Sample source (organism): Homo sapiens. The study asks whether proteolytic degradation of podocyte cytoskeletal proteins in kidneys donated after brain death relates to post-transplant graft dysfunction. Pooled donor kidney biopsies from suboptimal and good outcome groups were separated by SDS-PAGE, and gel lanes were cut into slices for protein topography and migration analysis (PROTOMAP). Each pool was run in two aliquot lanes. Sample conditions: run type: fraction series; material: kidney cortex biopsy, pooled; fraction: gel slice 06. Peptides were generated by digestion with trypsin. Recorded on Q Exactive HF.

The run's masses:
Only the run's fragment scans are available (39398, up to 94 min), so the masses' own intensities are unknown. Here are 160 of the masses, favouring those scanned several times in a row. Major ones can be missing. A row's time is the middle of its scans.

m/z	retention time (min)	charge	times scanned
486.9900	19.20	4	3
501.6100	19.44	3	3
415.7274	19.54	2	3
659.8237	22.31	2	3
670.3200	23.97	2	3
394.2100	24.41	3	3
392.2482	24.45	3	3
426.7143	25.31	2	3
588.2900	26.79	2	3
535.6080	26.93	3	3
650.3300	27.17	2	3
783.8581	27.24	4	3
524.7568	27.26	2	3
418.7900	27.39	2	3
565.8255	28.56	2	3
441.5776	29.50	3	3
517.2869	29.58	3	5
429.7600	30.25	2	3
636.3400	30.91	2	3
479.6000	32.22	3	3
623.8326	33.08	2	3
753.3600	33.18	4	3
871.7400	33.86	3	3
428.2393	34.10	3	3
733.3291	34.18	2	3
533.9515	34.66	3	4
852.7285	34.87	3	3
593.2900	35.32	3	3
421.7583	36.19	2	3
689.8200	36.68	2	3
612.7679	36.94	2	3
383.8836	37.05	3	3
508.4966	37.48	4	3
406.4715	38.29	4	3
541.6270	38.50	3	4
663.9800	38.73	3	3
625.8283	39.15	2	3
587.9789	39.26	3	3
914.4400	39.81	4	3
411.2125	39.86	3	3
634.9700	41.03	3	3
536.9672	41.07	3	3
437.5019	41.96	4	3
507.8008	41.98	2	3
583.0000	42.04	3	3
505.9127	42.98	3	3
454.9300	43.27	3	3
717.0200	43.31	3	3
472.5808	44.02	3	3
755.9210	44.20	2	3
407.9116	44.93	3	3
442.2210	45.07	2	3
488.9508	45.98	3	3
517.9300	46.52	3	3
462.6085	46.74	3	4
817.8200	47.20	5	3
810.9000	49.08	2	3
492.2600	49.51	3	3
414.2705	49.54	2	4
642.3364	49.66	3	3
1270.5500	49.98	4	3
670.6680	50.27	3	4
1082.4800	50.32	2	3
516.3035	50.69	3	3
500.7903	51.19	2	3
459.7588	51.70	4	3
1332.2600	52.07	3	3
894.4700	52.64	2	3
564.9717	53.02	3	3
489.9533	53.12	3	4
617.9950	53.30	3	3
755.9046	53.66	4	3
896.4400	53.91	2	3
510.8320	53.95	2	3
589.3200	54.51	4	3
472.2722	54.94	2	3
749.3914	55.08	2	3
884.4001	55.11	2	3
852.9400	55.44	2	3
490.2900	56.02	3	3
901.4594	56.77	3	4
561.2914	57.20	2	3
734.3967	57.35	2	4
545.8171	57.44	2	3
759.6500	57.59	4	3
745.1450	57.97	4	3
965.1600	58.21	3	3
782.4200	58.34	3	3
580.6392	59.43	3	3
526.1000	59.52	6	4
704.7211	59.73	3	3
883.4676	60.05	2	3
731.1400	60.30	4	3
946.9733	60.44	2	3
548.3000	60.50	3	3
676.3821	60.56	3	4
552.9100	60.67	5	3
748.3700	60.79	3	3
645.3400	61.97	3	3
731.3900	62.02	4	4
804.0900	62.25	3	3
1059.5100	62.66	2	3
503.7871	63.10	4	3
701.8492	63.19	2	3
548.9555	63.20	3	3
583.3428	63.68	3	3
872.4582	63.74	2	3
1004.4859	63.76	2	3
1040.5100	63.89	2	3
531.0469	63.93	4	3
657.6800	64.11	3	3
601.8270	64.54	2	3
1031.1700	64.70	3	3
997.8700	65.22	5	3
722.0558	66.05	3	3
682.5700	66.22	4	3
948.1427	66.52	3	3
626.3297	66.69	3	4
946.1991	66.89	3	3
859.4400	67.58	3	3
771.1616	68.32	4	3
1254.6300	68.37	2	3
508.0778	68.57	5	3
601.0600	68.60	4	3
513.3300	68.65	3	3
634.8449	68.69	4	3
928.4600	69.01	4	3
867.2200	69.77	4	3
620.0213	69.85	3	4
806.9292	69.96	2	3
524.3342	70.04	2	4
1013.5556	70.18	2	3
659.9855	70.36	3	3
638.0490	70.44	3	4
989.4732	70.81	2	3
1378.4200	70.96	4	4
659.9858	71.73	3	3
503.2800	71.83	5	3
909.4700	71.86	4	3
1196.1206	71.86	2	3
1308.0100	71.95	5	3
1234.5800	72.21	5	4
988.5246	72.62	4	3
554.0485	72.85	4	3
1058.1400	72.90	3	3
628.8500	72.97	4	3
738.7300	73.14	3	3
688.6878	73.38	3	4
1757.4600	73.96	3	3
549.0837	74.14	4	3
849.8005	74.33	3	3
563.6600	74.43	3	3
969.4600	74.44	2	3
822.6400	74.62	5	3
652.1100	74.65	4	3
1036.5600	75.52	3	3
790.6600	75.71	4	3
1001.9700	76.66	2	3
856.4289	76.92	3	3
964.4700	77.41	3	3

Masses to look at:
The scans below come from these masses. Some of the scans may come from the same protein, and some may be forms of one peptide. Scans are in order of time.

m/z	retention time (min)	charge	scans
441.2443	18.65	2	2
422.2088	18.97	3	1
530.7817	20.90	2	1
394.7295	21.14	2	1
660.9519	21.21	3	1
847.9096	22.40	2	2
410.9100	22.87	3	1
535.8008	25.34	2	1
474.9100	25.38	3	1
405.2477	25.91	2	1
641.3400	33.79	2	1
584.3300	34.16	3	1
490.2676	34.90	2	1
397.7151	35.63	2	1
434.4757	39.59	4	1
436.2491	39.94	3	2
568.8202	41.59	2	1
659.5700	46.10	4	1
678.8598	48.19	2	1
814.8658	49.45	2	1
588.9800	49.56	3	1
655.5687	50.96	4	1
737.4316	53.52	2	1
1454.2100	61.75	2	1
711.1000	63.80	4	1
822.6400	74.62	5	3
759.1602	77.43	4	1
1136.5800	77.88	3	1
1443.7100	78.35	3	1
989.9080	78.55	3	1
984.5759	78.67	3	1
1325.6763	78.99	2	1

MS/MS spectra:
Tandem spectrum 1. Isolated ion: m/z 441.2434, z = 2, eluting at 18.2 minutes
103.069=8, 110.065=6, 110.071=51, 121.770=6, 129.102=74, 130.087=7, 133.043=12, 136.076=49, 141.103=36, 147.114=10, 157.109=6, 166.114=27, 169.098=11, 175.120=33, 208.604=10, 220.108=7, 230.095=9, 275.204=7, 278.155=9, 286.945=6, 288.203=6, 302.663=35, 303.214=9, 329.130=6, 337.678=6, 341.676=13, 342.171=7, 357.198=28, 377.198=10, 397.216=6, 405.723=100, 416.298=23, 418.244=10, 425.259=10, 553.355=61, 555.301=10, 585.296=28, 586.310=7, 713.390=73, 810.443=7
Proposed peptide: APC(cam)HIRK (prob. 99%)
Interpreted peaks:
110.07: immonium H
129.10: y1-H2O
130.09: y1-NH3
133.04: immonium C(cam)
141.10: a2
147.11: y1
169.10: b2
303.21: y2
329.13: b3
357.20: y5++
397.22: y6-NH3++
405.72: y6++
416.30: y3
553.36: y4
713.39: y5
810.44: y6

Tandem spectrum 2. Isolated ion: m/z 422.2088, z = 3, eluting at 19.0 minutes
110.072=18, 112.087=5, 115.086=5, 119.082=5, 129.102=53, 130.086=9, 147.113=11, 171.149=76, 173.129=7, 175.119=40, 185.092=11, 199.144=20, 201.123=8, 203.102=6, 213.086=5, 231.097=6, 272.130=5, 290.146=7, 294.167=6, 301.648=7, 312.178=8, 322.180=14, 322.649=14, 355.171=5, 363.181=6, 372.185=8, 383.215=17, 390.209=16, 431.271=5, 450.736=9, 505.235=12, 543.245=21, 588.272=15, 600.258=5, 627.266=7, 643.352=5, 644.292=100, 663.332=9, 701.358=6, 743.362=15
Proposed peptide: HRPSAGGPDSAGR (prob. 90%)
Interpreted peaks:
110.07: immonium H
112.09: immonium R-NH3
175.12: y1
294.17: b2
301.65: y6++
372.19: b8-NH3++
390.21: y4
505.24: y5
663.33: b7
743.36: b8-NH3

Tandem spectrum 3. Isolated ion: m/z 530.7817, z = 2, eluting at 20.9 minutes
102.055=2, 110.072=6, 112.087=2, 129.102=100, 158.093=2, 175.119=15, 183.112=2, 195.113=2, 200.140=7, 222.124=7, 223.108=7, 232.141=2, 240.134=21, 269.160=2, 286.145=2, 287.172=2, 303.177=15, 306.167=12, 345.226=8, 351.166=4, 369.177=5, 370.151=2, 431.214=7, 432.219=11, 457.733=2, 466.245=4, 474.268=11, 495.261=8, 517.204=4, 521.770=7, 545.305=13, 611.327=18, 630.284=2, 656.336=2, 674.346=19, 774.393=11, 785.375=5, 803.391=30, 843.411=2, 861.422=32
Proposed peptide: AKSYHEIGR (prob. 99%)
Interpreted peaks:
102.06: immonium E
110.07: immonium H
112.09: immonium R-NH3
158.09: y1-NH3
175.12: y1
183.11: b2-NH3
200.14: b2
232.14: y2
269.16: b3-H2O
287.17: b3
306.17: y5++
345.23: y3
431.21: y7++
474.27: y4
495.26: y8++
517.20: internal-SYHE
611.33: y5
774.39: y6
843.41: y7-H2O
861.42: y7

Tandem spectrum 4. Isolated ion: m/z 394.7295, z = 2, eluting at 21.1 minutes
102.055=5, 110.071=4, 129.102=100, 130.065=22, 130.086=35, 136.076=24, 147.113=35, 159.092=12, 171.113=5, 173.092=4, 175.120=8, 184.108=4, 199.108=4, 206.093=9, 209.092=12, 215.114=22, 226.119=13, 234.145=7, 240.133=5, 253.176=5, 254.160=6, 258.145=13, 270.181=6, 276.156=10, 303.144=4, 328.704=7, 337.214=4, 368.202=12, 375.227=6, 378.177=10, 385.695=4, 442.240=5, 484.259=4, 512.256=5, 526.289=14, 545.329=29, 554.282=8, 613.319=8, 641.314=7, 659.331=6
Proposed peptide: KDGLDLK (prob. 50%); else TAIGAVEK (prob. 15%)
Interpreted peaks for the first candidate:
129.10: y1-H2O
130.09: y1-NH3
147.11: y1
199.11: b4-NH3++
226.12: b2-H2O
375.23: y3
545.33: y5

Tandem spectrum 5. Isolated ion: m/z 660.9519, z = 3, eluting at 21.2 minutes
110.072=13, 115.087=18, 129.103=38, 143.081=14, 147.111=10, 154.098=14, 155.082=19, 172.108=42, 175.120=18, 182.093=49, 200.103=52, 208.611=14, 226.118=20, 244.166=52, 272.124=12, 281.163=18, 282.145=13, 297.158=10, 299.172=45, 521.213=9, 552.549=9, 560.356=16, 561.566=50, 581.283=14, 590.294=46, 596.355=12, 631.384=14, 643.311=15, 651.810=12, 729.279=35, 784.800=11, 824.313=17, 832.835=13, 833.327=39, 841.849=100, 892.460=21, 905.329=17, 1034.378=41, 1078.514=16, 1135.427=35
Proposed peptide: QAVPQANHTESC(cam)HEC(cam)GR (prob. 99%)
Interpreted peaks:
110.07: immonium H
172.11: a2
175.12: y1
182.09: b2-H2O
200.10: b2
226.12: internal-PQ
281.16: b3-H2O
282.15: b3-NH3
297.16: internal-PQA
299.17: b3
521.21: y4
561.57: y14+++
729.28: y12++
784.80: y13-NH3++
832.84: y14-H2O++
833.33: y14-NH3++
841.85: y14++
905.33: y7
1034.38: y8
1135.43: y9

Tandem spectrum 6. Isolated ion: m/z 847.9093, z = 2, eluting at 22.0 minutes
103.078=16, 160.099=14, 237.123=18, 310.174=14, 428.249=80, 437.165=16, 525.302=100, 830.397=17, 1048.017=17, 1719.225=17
Proposed peptide: TYTVNHETSHPPPSK (prob. 60%)
Interpreted peaks:
237.12: a2
428.25: y4
525.30: y5

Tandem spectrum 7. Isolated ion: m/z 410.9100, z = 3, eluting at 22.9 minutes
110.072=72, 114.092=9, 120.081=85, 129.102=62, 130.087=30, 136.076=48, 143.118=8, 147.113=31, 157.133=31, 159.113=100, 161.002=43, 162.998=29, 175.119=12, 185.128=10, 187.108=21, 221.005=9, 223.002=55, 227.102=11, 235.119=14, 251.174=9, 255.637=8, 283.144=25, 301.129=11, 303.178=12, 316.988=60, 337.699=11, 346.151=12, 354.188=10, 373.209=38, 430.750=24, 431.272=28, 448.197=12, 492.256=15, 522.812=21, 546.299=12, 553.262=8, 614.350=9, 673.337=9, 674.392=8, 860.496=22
Proposed peptide: SVAISVKDQRK (prob. 99%)
Interpreted peaks:
129.10: y1-H2O
130.09: y1-NH3
147.11: y1
159.11: a2
187.11: b2
337.70: y5++
430.75: y7++
431.27: y3
522.81: y9++
546.30: y4
674.39: y5
860.50: y7

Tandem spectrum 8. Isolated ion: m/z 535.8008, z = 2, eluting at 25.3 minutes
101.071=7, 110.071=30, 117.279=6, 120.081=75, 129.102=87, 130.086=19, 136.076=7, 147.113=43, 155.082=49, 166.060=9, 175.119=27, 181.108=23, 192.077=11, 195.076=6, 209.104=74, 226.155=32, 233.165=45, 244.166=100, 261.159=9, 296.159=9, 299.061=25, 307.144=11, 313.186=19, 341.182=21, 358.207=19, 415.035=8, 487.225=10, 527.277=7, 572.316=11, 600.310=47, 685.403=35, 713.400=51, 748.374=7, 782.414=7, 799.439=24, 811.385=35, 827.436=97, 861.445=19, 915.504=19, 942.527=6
Proposed peptide: NRDTLINPK (prob. 99%)
Interpreted peaks:
129.10: y1-H2O
130.09: y1-NH3
147.11: y1
226.16: y2-H2O
244.17: y2
341.18: y3-NH3
358.21: y3
487.23: b4
572.32: a5
600.31: b5
685.40: a6
713.40: b6
799.44: a7
827.44: b7

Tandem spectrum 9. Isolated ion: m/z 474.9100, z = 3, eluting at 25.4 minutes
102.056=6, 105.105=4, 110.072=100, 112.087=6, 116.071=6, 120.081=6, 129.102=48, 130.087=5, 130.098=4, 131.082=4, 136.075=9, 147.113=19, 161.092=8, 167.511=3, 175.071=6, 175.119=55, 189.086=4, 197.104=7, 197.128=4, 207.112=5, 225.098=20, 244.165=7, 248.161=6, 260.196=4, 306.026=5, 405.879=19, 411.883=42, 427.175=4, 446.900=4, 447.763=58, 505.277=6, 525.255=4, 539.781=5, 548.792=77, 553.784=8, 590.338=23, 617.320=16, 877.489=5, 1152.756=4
Proposed peptide: TSHSDSSIYLRR isolated at M+1 (prob. 90%)
Interpreted peaks:
110.07: immonium H
112.09: immonium R-NH3
136.08: immonium Y
161.09: a2
175.07: internal-SS
175.12: y1
189.09: b2
197.10: internal-SH-CO
225.10: internal-SH
411.88: y10+++
447.76: y7++
505.28: y8++
539.78: y9-H2O++
548.79: y9++
590.34: y4-NH3
617.32: y10++
877.49: y7-NH3

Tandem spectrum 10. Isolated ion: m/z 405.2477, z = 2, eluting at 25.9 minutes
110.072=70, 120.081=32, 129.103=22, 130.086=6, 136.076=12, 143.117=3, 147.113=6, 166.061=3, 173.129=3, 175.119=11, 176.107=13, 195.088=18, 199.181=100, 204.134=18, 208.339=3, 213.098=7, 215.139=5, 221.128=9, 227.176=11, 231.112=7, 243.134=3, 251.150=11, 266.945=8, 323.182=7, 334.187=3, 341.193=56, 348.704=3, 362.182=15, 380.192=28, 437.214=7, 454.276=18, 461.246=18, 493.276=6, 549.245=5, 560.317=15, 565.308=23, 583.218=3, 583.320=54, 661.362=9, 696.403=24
Proposed peptide: LIEIHGK (prob. 99%)
Interpreted peaks:
110.07: immonium H
129.10: y1-H2O
130.09: y1-NH3
147.11: y1
195.09: internal-HG
199.18: a2
204.13: y2
215.14: internal-IE-CO
227.18: b2
243.13: internal-IE
251.15: internal-IH
323.18: y3-H2O
341.19: y3
348.70: y6++
362.18: internal-EIH-H2O
380.19: internal-EIH
437.21: internal-EIHG
454.28: y4
493.28: internal-IEIH
565.31: y5-H2O
583.32: y5
696.40: y6

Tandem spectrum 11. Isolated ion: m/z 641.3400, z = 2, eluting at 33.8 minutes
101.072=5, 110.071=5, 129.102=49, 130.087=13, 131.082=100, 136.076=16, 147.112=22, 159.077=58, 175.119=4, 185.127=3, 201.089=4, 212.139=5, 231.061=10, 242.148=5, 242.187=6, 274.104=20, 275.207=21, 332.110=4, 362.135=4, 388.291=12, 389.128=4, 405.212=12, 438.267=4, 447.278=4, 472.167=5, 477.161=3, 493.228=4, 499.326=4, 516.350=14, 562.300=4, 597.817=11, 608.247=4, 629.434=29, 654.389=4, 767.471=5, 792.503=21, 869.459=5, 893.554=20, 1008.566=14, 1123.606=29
Proposed peptide: SADDTYLQLKK (prob. 99%)
Interpreted peaks:
101.07: immonium Q
129.10: y1-H2O
130.09: y1-NH3
131.08: a2
136.08: immonium Y
147.11: y1
159.08: b2
231.06: internal-DD
242.15: internal-LQ
242.19: internal-LK
274.10: b3
275.21: y2
332.11: internal-DDT
388.29: y3
389.13: b4
405.21: internal-YLQ
438.27: y7-H2O++
447.28: y7++
472.17: b5-H2O
493.23: internal-DTYL
499.33: y4-NH3
516.35: y4
562.30: y9++
597.82: y10++
629.43: y5
792.50: y6
893.55: y7
1008.57: y8
1123.61: y9

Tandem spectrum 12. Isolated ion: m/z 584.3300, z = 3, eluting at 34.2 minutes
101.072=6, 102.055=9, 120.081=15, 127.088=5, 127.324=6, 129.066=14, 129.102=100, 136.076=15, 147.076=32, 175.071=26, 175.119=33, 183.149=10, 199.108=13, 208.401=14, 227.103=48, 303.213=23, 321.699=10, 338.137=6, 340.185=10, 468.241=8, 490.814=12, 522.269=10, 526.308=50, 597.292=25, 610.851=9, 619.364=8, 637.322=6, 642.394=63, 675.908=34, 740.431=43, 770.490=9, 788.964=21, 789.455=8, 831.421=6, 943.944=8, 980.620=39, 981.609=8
Proposed peptide: SSPEIQEPIKPLEKR (prob. 99%)
Interpreted peaks:
101.07: immonium Q
102.06: immonium E
147.08: a2
175.07: b2
175.12: y1
199.11: internal-PE-CO
227.10: internal-PE
303.21: y2
321.70: y5++
340.19: internal-PEI
468.24: internal-PEIQ
490.81: y8++
526.31: y13+++
610.85: y10-NH3++
619.36: y10++
642.39: y5
675.91: y11++
740.43: y12++
770.49: y6
788.96: y13++
980.62: y8

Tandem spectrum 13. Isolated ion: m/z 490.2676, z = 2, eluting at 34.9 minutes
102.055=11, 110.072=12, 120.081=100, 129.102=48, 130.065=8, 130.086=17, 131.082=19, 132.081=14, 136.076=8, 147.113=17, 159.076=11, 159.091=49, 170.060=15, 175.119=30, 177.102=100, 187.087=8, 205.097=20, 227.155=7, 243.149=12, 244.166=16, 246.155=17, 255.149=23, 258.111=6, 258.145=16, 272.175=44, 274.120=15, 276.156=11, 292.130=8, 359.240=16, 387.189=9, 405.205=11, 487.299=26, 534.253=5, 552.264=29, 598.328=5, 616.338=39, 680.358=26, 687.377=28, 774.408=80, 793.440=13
Proposed peptide: WIKFEEK (prob. 99%)
Interpreted peaks:
102.06: immonium E
120.08: immonium F
129.10: y1-H2O
130.09: y1-NH3
147.11: y1
159.09: immonium W
258.15: y2-H2O
272.18: a2
276.16: y2
387.19: y3-H2O
405.21: y3
534.25: y4-H2O
552.26: y4
680.36: y5
793.44: y6

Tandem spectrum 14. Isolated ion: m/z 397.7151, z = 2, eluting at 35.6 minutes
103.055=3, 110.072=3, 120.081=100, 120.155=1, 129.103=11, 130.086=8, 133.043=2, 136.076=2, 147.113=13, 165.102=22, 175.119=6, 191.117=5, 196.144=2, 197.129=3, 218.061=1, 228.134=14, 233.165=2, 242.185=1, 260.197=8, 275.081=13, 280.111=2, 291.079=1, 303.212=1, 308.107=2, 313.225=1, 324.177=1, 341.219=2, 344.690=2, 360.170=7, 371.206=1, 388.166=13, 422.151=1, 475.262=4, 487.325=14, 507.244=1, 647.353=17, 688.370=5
Proposed peptide: FC(cam)GGLIK (prob. 99%)
Interpreted peaks:
120.08: immonium F
129.10: y1-H2O
130.09: y1-NH3
133.04: immonium C(cam)
147.11: y1
218.06: internal-C(cam)G
228.13: internal-GGL
242.19: y2-H2O
260.20: y2
275.08: internal-C(cam)GG
280.11: a2
308.11: b2
324.18: y6++
341.22: internal-GGLI
388.17: internal-C(cam)GGL
422.15: b4
487.33: y5
647.35: y6

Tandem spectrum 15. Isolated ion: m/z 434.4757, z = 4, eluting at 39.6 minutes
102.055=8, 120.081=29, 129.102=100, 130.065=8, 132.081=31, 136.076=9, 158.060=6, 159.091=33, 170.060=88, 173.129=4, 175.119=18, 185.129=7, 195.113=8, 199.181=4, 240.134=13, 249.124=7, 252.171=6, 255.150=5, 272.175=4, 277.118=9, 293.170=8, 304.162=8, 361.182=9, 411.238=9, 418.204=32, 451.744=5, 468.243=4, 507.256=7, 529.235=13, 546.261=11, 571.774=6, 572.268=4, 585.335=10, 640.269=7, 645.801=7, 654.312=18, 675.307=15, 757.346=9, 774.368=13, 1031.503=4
Proposed peptide: WIKFEEKVEQGGER (prob. 99%)
Interpreted peaks:
102.06: immonium E
120.08: immonium F
159.09: immonium W
175.12: y1
249.12: internal-FE-CO
272.18: a2
277.12: internal-FE
304.16: y2
361.18: y3
411.24: b3-NH3
418.20: y4
451.74: y8++
507.26: y9-H2O++
529.24: y5-NH3
546.26: y5
571.77: y10-H2O++
572.27: y10-NH3++
645.80: y11-NH3++
654.31: y11++
675.31: y6
757.35: y7-NH3
774.37: y7
1031.50: y9

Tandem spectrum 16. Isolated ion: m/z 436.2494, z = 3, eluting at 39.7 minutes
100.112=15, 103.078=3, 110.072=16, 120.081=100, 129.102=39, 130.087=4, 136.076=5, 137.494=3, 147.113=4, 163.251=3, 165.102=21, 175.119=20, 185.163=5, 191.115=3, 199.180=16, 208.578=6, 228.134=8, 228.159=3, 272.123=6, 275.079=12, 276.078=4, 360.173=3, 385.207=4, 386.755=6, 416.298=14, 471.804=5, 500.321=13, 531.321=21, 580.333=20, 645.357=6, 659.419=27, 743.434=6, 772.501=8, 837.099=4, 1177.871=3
Relative to scan 14, the neutral mass is about 512.31 Da heavier. Moved by the same mass, divided by the ion's charge: that scan's y1 to 659.42 (y5 here), y2 to 772.50 (y6 here), y6++ to 580.33 (y10++ here).
Proposed peptide: FC(cam)GGLIKDIKR (prob. 99%)
Interpreted peaks:
120.08: immonium F
175.12: y1
228.13: internal-GGL
275.08: internal-C(cam)GG
386.76: y6++
416.30: y3
471.80: y8++
500.32: y9++
531.32: y4
580.33: y10++
659.42: y5
772.50: y6

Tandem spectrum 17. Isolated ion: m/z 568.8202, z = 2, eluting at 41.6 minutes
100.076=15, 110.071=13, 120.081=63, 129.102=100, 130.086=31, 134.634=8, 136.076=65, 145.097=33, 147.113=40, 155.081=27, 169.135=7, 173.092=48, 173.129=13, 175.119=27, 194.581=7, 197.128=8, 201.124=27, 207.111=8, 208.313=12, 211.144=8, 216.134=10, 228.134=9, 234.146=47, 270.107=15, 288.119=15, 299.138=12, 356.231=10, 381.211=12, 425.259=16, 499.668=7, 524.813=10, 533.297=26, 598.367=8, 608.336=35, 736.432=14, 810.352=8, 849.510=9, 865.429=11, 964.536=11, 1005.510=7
Proposed peptide: ATDLKNLFSK (prob. 99%)
Interpreted peaks:
120.08: immonium F
129.10: y1-H2O
130.09: y1-NH3
145.10: a2
147.11: y1
155.08: b2-H2O
173.09: b2
216.13: y2-H2O
228.13: internal-NL
234.15: y2
270.11: b3-H2O
288.12: b3
381.21: y3
425.26: y7++
533.30: y9++
608.34: y5
736.43: y6
849.51: y7
964.54: y8

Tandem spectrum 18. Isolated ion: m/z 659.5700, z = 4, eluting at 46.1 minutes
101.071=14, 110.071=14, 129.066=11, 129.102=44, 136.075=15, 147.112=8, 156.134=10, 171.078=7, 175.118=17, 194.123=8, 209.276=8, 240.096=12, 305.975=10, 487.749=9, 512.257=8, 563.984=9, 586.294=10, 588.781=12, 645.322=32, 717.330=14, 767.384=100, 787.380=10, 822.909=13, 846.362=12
Proposed peptide: IPM(ox)DIMEQQPFLSDSKPSDRER (prob. 70%); else IPMDIM(ox)EQQPFLSDSKPSDRER (prob. 20%)
Interpreted peaks for the first candidate:
101.07: immonium Q
175.12: y1
487.75: y8++
586.29: b5
588.78: y10++
645.32: y11++
717.33: b6
767.38: y13++
822.91: y14-NH3++
846.36: b7

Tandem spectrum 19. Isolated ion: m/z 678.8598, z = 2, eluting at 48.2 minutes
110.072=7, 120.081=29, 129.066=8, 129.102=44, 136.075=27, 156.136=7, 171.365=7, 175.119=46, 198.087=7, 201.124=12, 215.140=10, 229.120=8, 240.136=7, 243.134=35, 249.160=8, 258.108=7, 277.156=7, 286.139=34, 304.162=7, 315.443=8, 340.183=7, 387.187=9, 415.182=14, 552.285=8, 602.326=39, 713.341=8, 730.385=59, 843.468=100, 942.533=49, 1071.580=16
Proposed peptide: GDLEVLQAQVER (prob. 99%)
Interpreted peaks:
175.12: y1
201.12: internal-DL-CO
215.14: internal-LE-CO
229.12: internal-DL
243.13: internal-LE
286.14: b3
304.16: y2
387.19: a4
415.18: b4
602.33: y5
730.39: y6
843.47: y7
942.53: y8
1071.58: y9

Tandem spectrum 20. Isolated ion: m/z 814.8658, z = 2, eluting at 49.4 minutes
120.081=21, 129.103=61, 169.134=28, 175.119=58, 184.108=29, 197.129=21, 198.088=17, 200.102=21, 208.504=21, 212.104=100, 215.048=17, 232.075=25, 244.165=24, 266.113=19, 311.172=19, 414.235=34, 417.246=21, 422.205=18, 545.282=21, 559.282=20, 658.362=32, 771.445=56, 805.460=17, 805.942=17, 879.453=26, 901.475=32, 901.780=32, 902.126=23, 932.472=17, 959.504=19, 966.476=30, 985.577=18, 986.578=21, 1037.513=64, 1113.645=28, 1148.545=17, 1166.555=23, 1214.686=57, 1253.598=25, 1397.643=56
Proposed peptide: AC(cam)GSSEASAYLDELR (prob. 99%)
Interpreted peaks:
175.12: y1
232.08: b2
417.25: y3
879.45: y7
966.48: y8
1037.51: y9
1148.55: y10-H2O
1166.56: y10
1253.60: y11
1397.64: y13

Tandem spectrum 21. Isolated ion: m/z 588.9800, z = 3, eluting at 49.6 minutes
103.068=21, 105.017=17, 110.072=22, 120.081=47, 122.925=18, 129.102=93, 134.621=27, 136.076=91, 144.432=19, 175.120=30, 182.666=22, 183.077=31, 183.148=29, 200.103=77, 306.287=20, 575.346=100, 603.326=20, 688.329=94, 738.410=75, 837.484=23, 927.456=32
Proposed peptide: LSDRTDPAAVYSLVTR isolated at M+1 (prob. 90%)
Interpreted peaks:
136.08: immonium Y
175.12: y1
575.35: y5
688.33: b6
738.41: y6
837.48: y7
927.46: b9

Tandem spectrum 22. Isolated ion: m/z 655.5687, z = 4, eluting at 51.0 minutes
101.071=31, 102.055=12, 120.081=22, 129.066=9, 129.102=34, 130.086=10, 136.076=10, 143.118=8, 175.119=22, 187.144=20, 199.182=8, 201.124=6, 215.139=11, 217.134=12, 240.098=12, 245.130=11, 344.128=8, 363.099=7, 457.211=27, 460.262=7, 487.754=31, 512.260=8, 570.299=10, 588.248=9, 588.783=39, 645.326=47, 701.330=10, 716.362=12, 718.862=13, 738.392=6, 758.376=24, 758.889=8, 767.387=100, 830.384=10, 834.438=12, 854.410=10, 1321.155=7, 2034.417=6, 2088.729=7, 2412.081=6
Proposed peptide: IPMDIMEQQPFLSDSKPSDRER (prob. 98%)
Interpreted peaks:
101.07: immonium Q
102.06: immonium E
120.08: immonium F
175.12: y1
201.12: internal-LS
245.13: internal-IM
344.13: internal-PMD
457.21: b4
460.26: y3
487.75: y8++
570.30: b5
588.78: y10++
645.33: y11++
701.33: b6
718.86: y12++
758.38: y13-H2O++
767.39: y13++
830.38: b7

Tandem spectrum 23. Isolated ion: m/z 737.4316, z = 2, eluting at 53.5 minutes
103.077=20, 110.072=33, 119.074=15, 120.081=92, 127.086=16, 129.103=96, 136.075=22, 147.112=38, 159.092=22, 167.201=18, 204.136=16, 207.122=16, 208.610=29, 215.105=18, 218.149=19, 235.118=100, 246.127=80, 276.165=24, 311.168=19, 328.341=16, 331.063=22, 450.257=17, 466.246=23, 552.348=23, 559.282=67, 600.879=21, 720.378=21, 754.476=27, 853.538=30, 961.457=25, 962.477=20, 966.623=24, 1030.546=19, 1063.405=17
Proposed peptide: C(cam)LPHIVPNVLLAK (prob. 99%)
Interpreted peaks:
110.07: immonium H
129.10: y1-H2O
147.11: y1
218.15: y2
246.13: a2
311.17: internal-VPN
466.25: b8++
552.35: y10++
600.88: y11++
720.38: b6
754.48: y7
853.54: y8
966.62: y9
1030.55: b9

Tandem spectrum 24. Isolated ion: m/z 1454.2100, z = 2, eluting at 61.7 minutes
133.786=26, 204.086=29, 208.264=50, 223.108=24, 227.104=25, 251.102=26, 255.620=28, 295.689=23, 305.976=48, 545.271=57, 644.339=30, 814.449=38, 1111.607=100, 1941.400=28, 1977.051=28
Proposed peptide: SYVSEPELATLSGDM(ox)AQPSLGLVGPESR isolated at M+1 (prob. 50%); else SYVSEP(ox)ELATLSGDMAQPSLGLVGPESR isolated at M+1 (prob. 5%)
Interpreted peaks for the first candidate:
223.11: a2
227.10: internal-EP
251.10: b2
545.27: y5
644.34: y6
814.45: y8
1111.61: y11

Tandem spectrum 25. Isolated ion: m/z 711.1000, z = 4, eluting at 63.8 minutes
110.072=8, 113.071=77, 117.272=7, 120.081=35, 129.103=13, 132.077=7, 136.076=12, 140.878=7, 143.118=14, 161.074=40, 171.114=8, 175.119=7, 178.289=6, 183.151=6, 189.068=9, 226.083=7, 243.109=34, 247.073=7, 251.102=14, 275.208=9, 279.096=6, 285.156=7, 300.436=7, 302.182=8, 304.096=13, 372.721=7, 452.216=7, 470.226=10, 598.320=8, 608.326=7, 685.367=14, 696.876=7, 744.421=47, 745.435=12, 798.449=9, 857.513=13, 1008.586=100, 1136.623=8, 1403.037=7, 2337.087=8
Proposed peptide: GMDYLFSQHDLSFLDDVIPEKDKK isolated at M+1 (prob. 55%)
Interpreted peaks:
110.07: immonium H
120.08: immonium F
129.10: y1-H2O
136.08: immonium Y
161.07: a2
189.07: b2
275.21: y2
304.10: b3
372.72: y6++
470.23: internal-PEKD
598.32: internal-PEKDK
744.42: y6
857.51: y7

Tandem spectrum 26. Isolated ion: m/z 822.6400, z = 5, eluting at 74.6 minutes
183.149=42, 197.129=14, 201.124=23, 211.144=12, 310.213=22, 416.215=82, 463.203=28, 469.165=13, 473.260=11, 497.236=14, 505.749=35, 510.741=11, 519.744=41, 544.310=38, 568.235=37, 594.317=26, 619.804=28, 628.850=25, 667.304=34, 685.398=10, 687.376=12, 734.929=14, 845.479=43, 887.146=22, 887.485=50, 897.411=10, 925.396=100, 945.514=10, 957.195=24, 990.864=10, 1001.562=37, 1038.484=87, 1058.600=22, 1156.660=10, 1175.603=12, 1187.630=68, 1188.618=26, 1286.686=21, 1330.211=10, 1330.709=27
Proposed peptide: no peptide assigned

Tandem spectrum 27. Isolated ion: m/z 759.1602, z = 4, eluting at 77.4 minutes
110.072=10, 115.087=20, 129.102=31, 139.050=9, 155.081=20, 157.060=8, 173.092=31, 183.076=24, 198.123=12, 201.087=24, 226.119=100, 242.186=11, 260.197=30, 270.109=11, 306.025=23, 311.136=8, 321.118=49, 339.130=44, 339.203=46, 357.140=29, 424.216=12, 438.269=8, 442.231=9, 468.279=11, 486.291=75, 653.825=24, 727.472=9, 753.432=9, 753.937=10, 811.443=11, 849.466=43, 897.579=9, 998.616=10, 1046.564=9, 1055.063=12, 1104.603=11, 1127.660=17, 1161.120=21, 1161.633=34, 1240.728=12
Proposed peptide: EASSLPQLVEM(ox)IVDHQIETGLLKPELK (prob. 99%)
Interpreted peaks:
110.07: immonium H
129.10: y1-H2O
173.09: a2
183.08: b2-H2O
198.12: internal-PQ-CO
201.09: b2
226.12: internal-PQ
242.19: y2-H2O
260.20: y2
270.11: b3-H2O
339.20: internal-LPQ
357.14: b4-H2O
438.27: internal-PQLV
468.28: y4-H2O
486.29: y4
727.47: y6
753.43: y13++
753.94: y13++ iso1
849.47: y22+++
897.58: y8
998.62: y9
1046.56: y18-NH3++
1055.06: y18++
1104.60: y19++
1127.66: y10
1161.12: y20++
1240.73: y11

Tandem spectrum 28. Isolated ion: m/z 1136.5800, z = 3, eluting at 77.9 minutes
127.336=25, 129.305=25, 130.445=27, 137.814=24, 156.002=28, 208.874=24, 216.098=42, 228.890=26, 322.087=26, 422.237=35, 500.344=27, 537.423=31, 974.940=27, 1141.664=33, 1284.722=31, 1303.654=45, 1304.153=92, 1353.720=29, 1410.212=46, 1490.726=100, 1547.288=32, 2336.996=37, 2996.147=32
Proposed peptide: NTVLC(cam)N(deam)VVEQFLQADLAREPPADVWTPPAR (prob. 20%); else NTVLC(cam)NVVEQFLQ(deam)ADLAREPPADVWTPPAR (prob. 15%); else NTVLC(cam)NVVEQ(deam)FLQADLAREPPADVWTPPAR (prob. 10%); else NTVLC(cam)NVVEQFLQADLAREPPADVWTPPAR isolated at M+1 (prob. 5%)
Interpreted peaks for the first candidate:
216.10: b2
1303.65: y23++
1304.15: y23++ iso1
1490.73: y26++
1547.29: y27++

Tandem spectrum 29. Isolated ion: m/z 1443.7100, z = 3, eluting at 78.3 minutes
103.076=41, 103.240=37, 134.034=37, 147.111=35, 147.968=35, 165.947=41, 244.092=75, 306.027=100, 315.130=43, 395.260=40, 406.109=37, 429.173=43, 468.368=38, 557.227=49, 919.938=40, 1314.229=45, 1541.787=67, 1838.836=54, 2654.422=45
Proposed peptide: NEANQPLC(cam)LPALLIYTEASDYIPDDHQDYAEALINPIK isolated at M+1 (prob. 60%)
Interpreted peaks:
147.11: y1
244.09: b2
315.13: b3
395.26: internal-LPAL
429.17: b4
557.23: b5
919.94: y16++

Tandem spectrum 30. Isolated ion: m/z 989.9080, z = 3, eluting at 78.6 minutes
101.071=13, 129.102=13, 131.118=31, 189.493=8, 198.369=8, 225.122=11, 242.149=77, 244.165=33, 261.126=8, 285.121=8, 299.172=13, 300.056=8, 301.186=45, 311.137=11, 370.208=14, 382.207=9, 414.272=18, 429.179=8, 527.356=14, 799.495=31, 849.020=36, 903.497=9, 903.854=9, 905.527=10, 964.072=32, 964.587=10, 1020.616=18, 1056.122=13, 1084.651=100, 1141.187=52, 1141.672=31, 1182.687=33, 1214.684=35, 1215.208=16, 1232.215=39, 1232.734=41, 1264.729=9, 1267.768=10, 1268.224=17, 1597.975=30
Proposed peptide: LQQAVM(ox)LGALTEVPVPTRFLFILLGPK (prob. 99%)
Interpreted peaks:
101.07: immonium Q
129.10: y1-H2O
225.12: b2-NH3
242.15: b2
244.17: y2
261.13: internal-M(ox)L
299.17: internal-QAV
301.19: y3
370.21: b3
414.27: y4
527.36: y5
799.50: y14++
849.02: y15++
964.07: y17++
1020.62: y18++
1056.12: y19++
1084.65: y20++
1141.19: y21++
1597.98: y14

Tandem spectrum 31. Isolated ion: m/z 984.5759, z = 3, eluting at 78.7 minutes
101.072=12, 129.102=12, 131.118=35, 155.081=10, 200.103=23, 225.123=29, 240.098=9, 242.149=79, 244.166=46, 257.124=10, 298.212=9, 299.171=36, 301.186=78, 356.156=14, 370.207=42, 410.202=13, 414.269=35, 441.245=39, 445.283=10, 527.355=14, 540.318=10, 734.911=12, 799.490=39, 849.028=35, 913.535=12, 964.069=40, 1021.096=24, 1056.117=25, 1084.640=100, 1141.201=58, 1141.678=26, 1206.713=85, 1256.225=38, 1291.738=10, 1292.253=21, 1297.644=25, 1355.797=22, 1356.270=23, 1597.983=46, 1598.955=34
Against scan 30, the neutral mass is about 16.00 Da lighter. Recurring here: scan 30's y5, y14, y14++, y15++, y17++, y19++, y20++ and y21++.
Proposed peptide: LQQAVMLGALTEVPVPTRFLFILLGPK (prob. 99%)
Interpreted peaks:
101.07: immonium Q
129.10: y1-H2O
155.08: internal-GP
200.10: internal-QA
225.12: b2-NH3
242.15: b2
244.17: y2
257.12: internal-QQ
299.17: internal-QAV
301.19: y3
370.21: b3
414.27: y4
441.25: b4
527.36: y5
540.32: b5
799.49: y14++
849.03: y15++
913.54: y16++
964.07: y17++
1056.12: y19++
1084.64: y20++
1141.20: y21++
1206.71: y22++
1256.23: y23++
1291.74: y24++
1355.80: y25++
1597.98: y14

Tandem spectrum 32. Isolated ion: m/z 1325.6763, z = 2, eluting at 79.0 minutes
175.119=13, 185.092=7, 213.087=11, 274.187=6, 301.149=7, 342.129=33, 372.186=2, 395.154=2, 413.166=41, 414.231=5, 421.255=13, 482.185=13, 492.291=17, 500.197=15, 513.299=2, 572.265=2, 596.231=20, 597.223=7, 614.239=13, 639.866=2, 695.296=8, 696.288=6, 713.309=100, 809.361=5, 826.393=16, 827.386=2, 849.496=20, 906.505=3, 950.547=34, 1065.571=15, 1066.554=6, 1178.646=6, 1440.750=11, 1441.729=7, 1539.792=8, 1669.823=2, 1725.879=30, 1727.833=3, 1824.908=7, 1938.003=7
Proposed peptide: (+26)-DAEASNVLVGEVDFLDTPFIAFVR (prob. 90%)
Interpreted peaks:
175.12: y1
185.09: a2
213.09: b2
274.19: y2
301.15: internal-SNV
342.13: b3
372.19: internal-ASNV
395.15: b4-H2O
413.17: b4
414.23: internal-SNVL
421.26: y3
482.19: b5-H2O
492.29: y4
500.20: b5
596.23: b6-H2O
614.24: b6
695.30: b7-H2O
696.29: b7-NH3
713.31: b7
809.36: b8-NH3
826.39: b8
849.50: y7
950.55: y8
1065.57: y9
1178.65: y10
1440.75: y12
1725.88: y15

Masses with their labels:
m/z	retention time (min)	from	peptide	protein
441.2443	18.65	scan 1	APC(cam)HIRK	NAT8
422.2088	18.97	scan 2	HRPSAGGPDSAGR	PLCB3
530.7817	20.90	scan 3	AKSYHEIGR	SLC4A4
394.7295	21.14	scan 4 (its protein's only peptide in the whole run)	KDGLDLK (uncertain)	OTOA, if the peptide is right (rests on one peptide)
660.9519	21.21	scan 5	QAVPQANHTESC(cam)HEC(cam)GR	PLEKHA7
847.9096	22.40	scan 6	TYTVNHETSHPPPSK (uncertain)	CLMN, if the peptide is right
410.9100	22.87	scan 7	SVAISVKDQRK	CLMN
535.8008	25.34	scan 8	NRDTLINPK	TRPM4
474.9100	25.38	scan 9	TSHSDSSIYLRR isolated at M+1	CLMN
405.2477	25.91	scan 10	LIEIHGK	NOMO2 (or a close relative)
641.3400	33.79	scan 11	SADDTYLQLKK	PLEKHA7
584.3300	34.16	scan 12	SSPEIQEPIKPLEKR	RELCH
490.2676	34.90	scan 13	WIKFEEK	SLC4A4 (or a close relative)
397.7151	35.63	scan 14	FC(cam)GGLIK	SLC4A4
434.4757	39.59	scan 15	WIKFEEKVEQGGER	SLC4A4
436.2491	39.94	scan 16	FC(cam)GGLIKDIKR	SLC4A4
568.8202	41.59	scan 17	ATDLKNLFSK	SAFB (or a close relative)
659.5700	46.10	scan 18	IPM(ox)DIMEQQPFLSDSKPSDRER (site uncertain)	SLC4A4
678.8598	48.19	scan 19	GDLEVLQAQVER	TRPM4
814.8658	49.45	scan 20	AC(cam)GSSEASAYLDELR	TRPM4
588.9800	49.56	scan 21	LSDRTDPAAVYSLVTR isolated at M+1	TRPM4
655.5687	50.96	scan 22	IPMDIMEQQPFLSDSKPSDRER	SLC4A4
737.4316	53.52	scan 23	C(cam)LPHIVPNVLLAK	RELCH
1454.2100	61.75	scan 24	SYVSEPELATLSGDM(ox)AQPSLGLVGPESR isolated at M+1 (uncertain)	PLEKHA7, if the peptide is right
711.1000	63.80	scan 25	GMDYLFSQHDLSFLDDVIPEKDKK isolated at M+1 (uncertain)	SLC4A4, if the peptide is right
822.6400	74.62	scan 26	unassigned	-
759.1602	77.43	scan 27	EASSLPQLVEM(ox)IVDHQIETGLLKPELK	SLC4A4
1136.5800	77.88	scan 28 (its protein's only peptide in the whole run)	NTVLC(cam)N(deam)VVEQFLQADLAREPPADVWTPPAR (only a guess)	TRIM25, if the peptide is right (rests on one peptide)
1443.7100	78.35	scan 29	NEANQPLC(cam)LPALLIYTEASDYIPDDHQDYAEALINPIK isolated at M+1 (uncertain)	PLCB3, if the peptide is right
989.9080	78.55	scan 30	LQQAVM(ox)LGALTEVPVPTRFLFILLGPK	SLC4A4
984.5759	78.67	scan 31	LQQAVMLGALTEVPVPTRFLFILLGPK	SLC4A4
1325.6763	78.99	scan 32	(+26)-DAEASNVLVGEVDFLDTPFIAFVR	SLC4A4

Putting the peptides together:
- Scans 3, 13, 14, 15, 16, 18, 22, 27, 30, 31 and 32: 9 peptides of Electrogenic sodium bicarbonate cotransporter 1 (SLC4A4, Q9Y6R1). These scans cover residues 131-144, 175-201, 281-331, 334-342, 442-452 and 1047-1068 of its 1079 residues. 1 of the peptides could also come from a close relative. Scan 25 may belong here too.
- Scans 5 and 11: 2 peptides of Pleckstrin homology domain-containing family A member 7 (PLEKHA7, Q6IQ23). These scans cover residues 299-315 and 651-661 of its 1121 residues. Scan 24 may belong here too.
- Scans 7 and 9: 2 peptides of Calmin (CLMN, Q96JQ2). These scans cover residues 178-188 and 904-915 of its 1002 residues. Scan 6 may belong here too.
- Scans 8, 19, 20 and 21: 4 peptides of Transient receptor potential cation channel subfamily M member 4 (TRPM4, Q8TD43). These scans cover residues 93-108, 196-204, 342-353 and 384-398 of its 1214 residues.
- Scans 12 and 23: 2 peptides of RAB11-binding protein RELCH (RELCH, Q9P260). These scans cover residues 243-257 and 526-538 of its 1216 residues.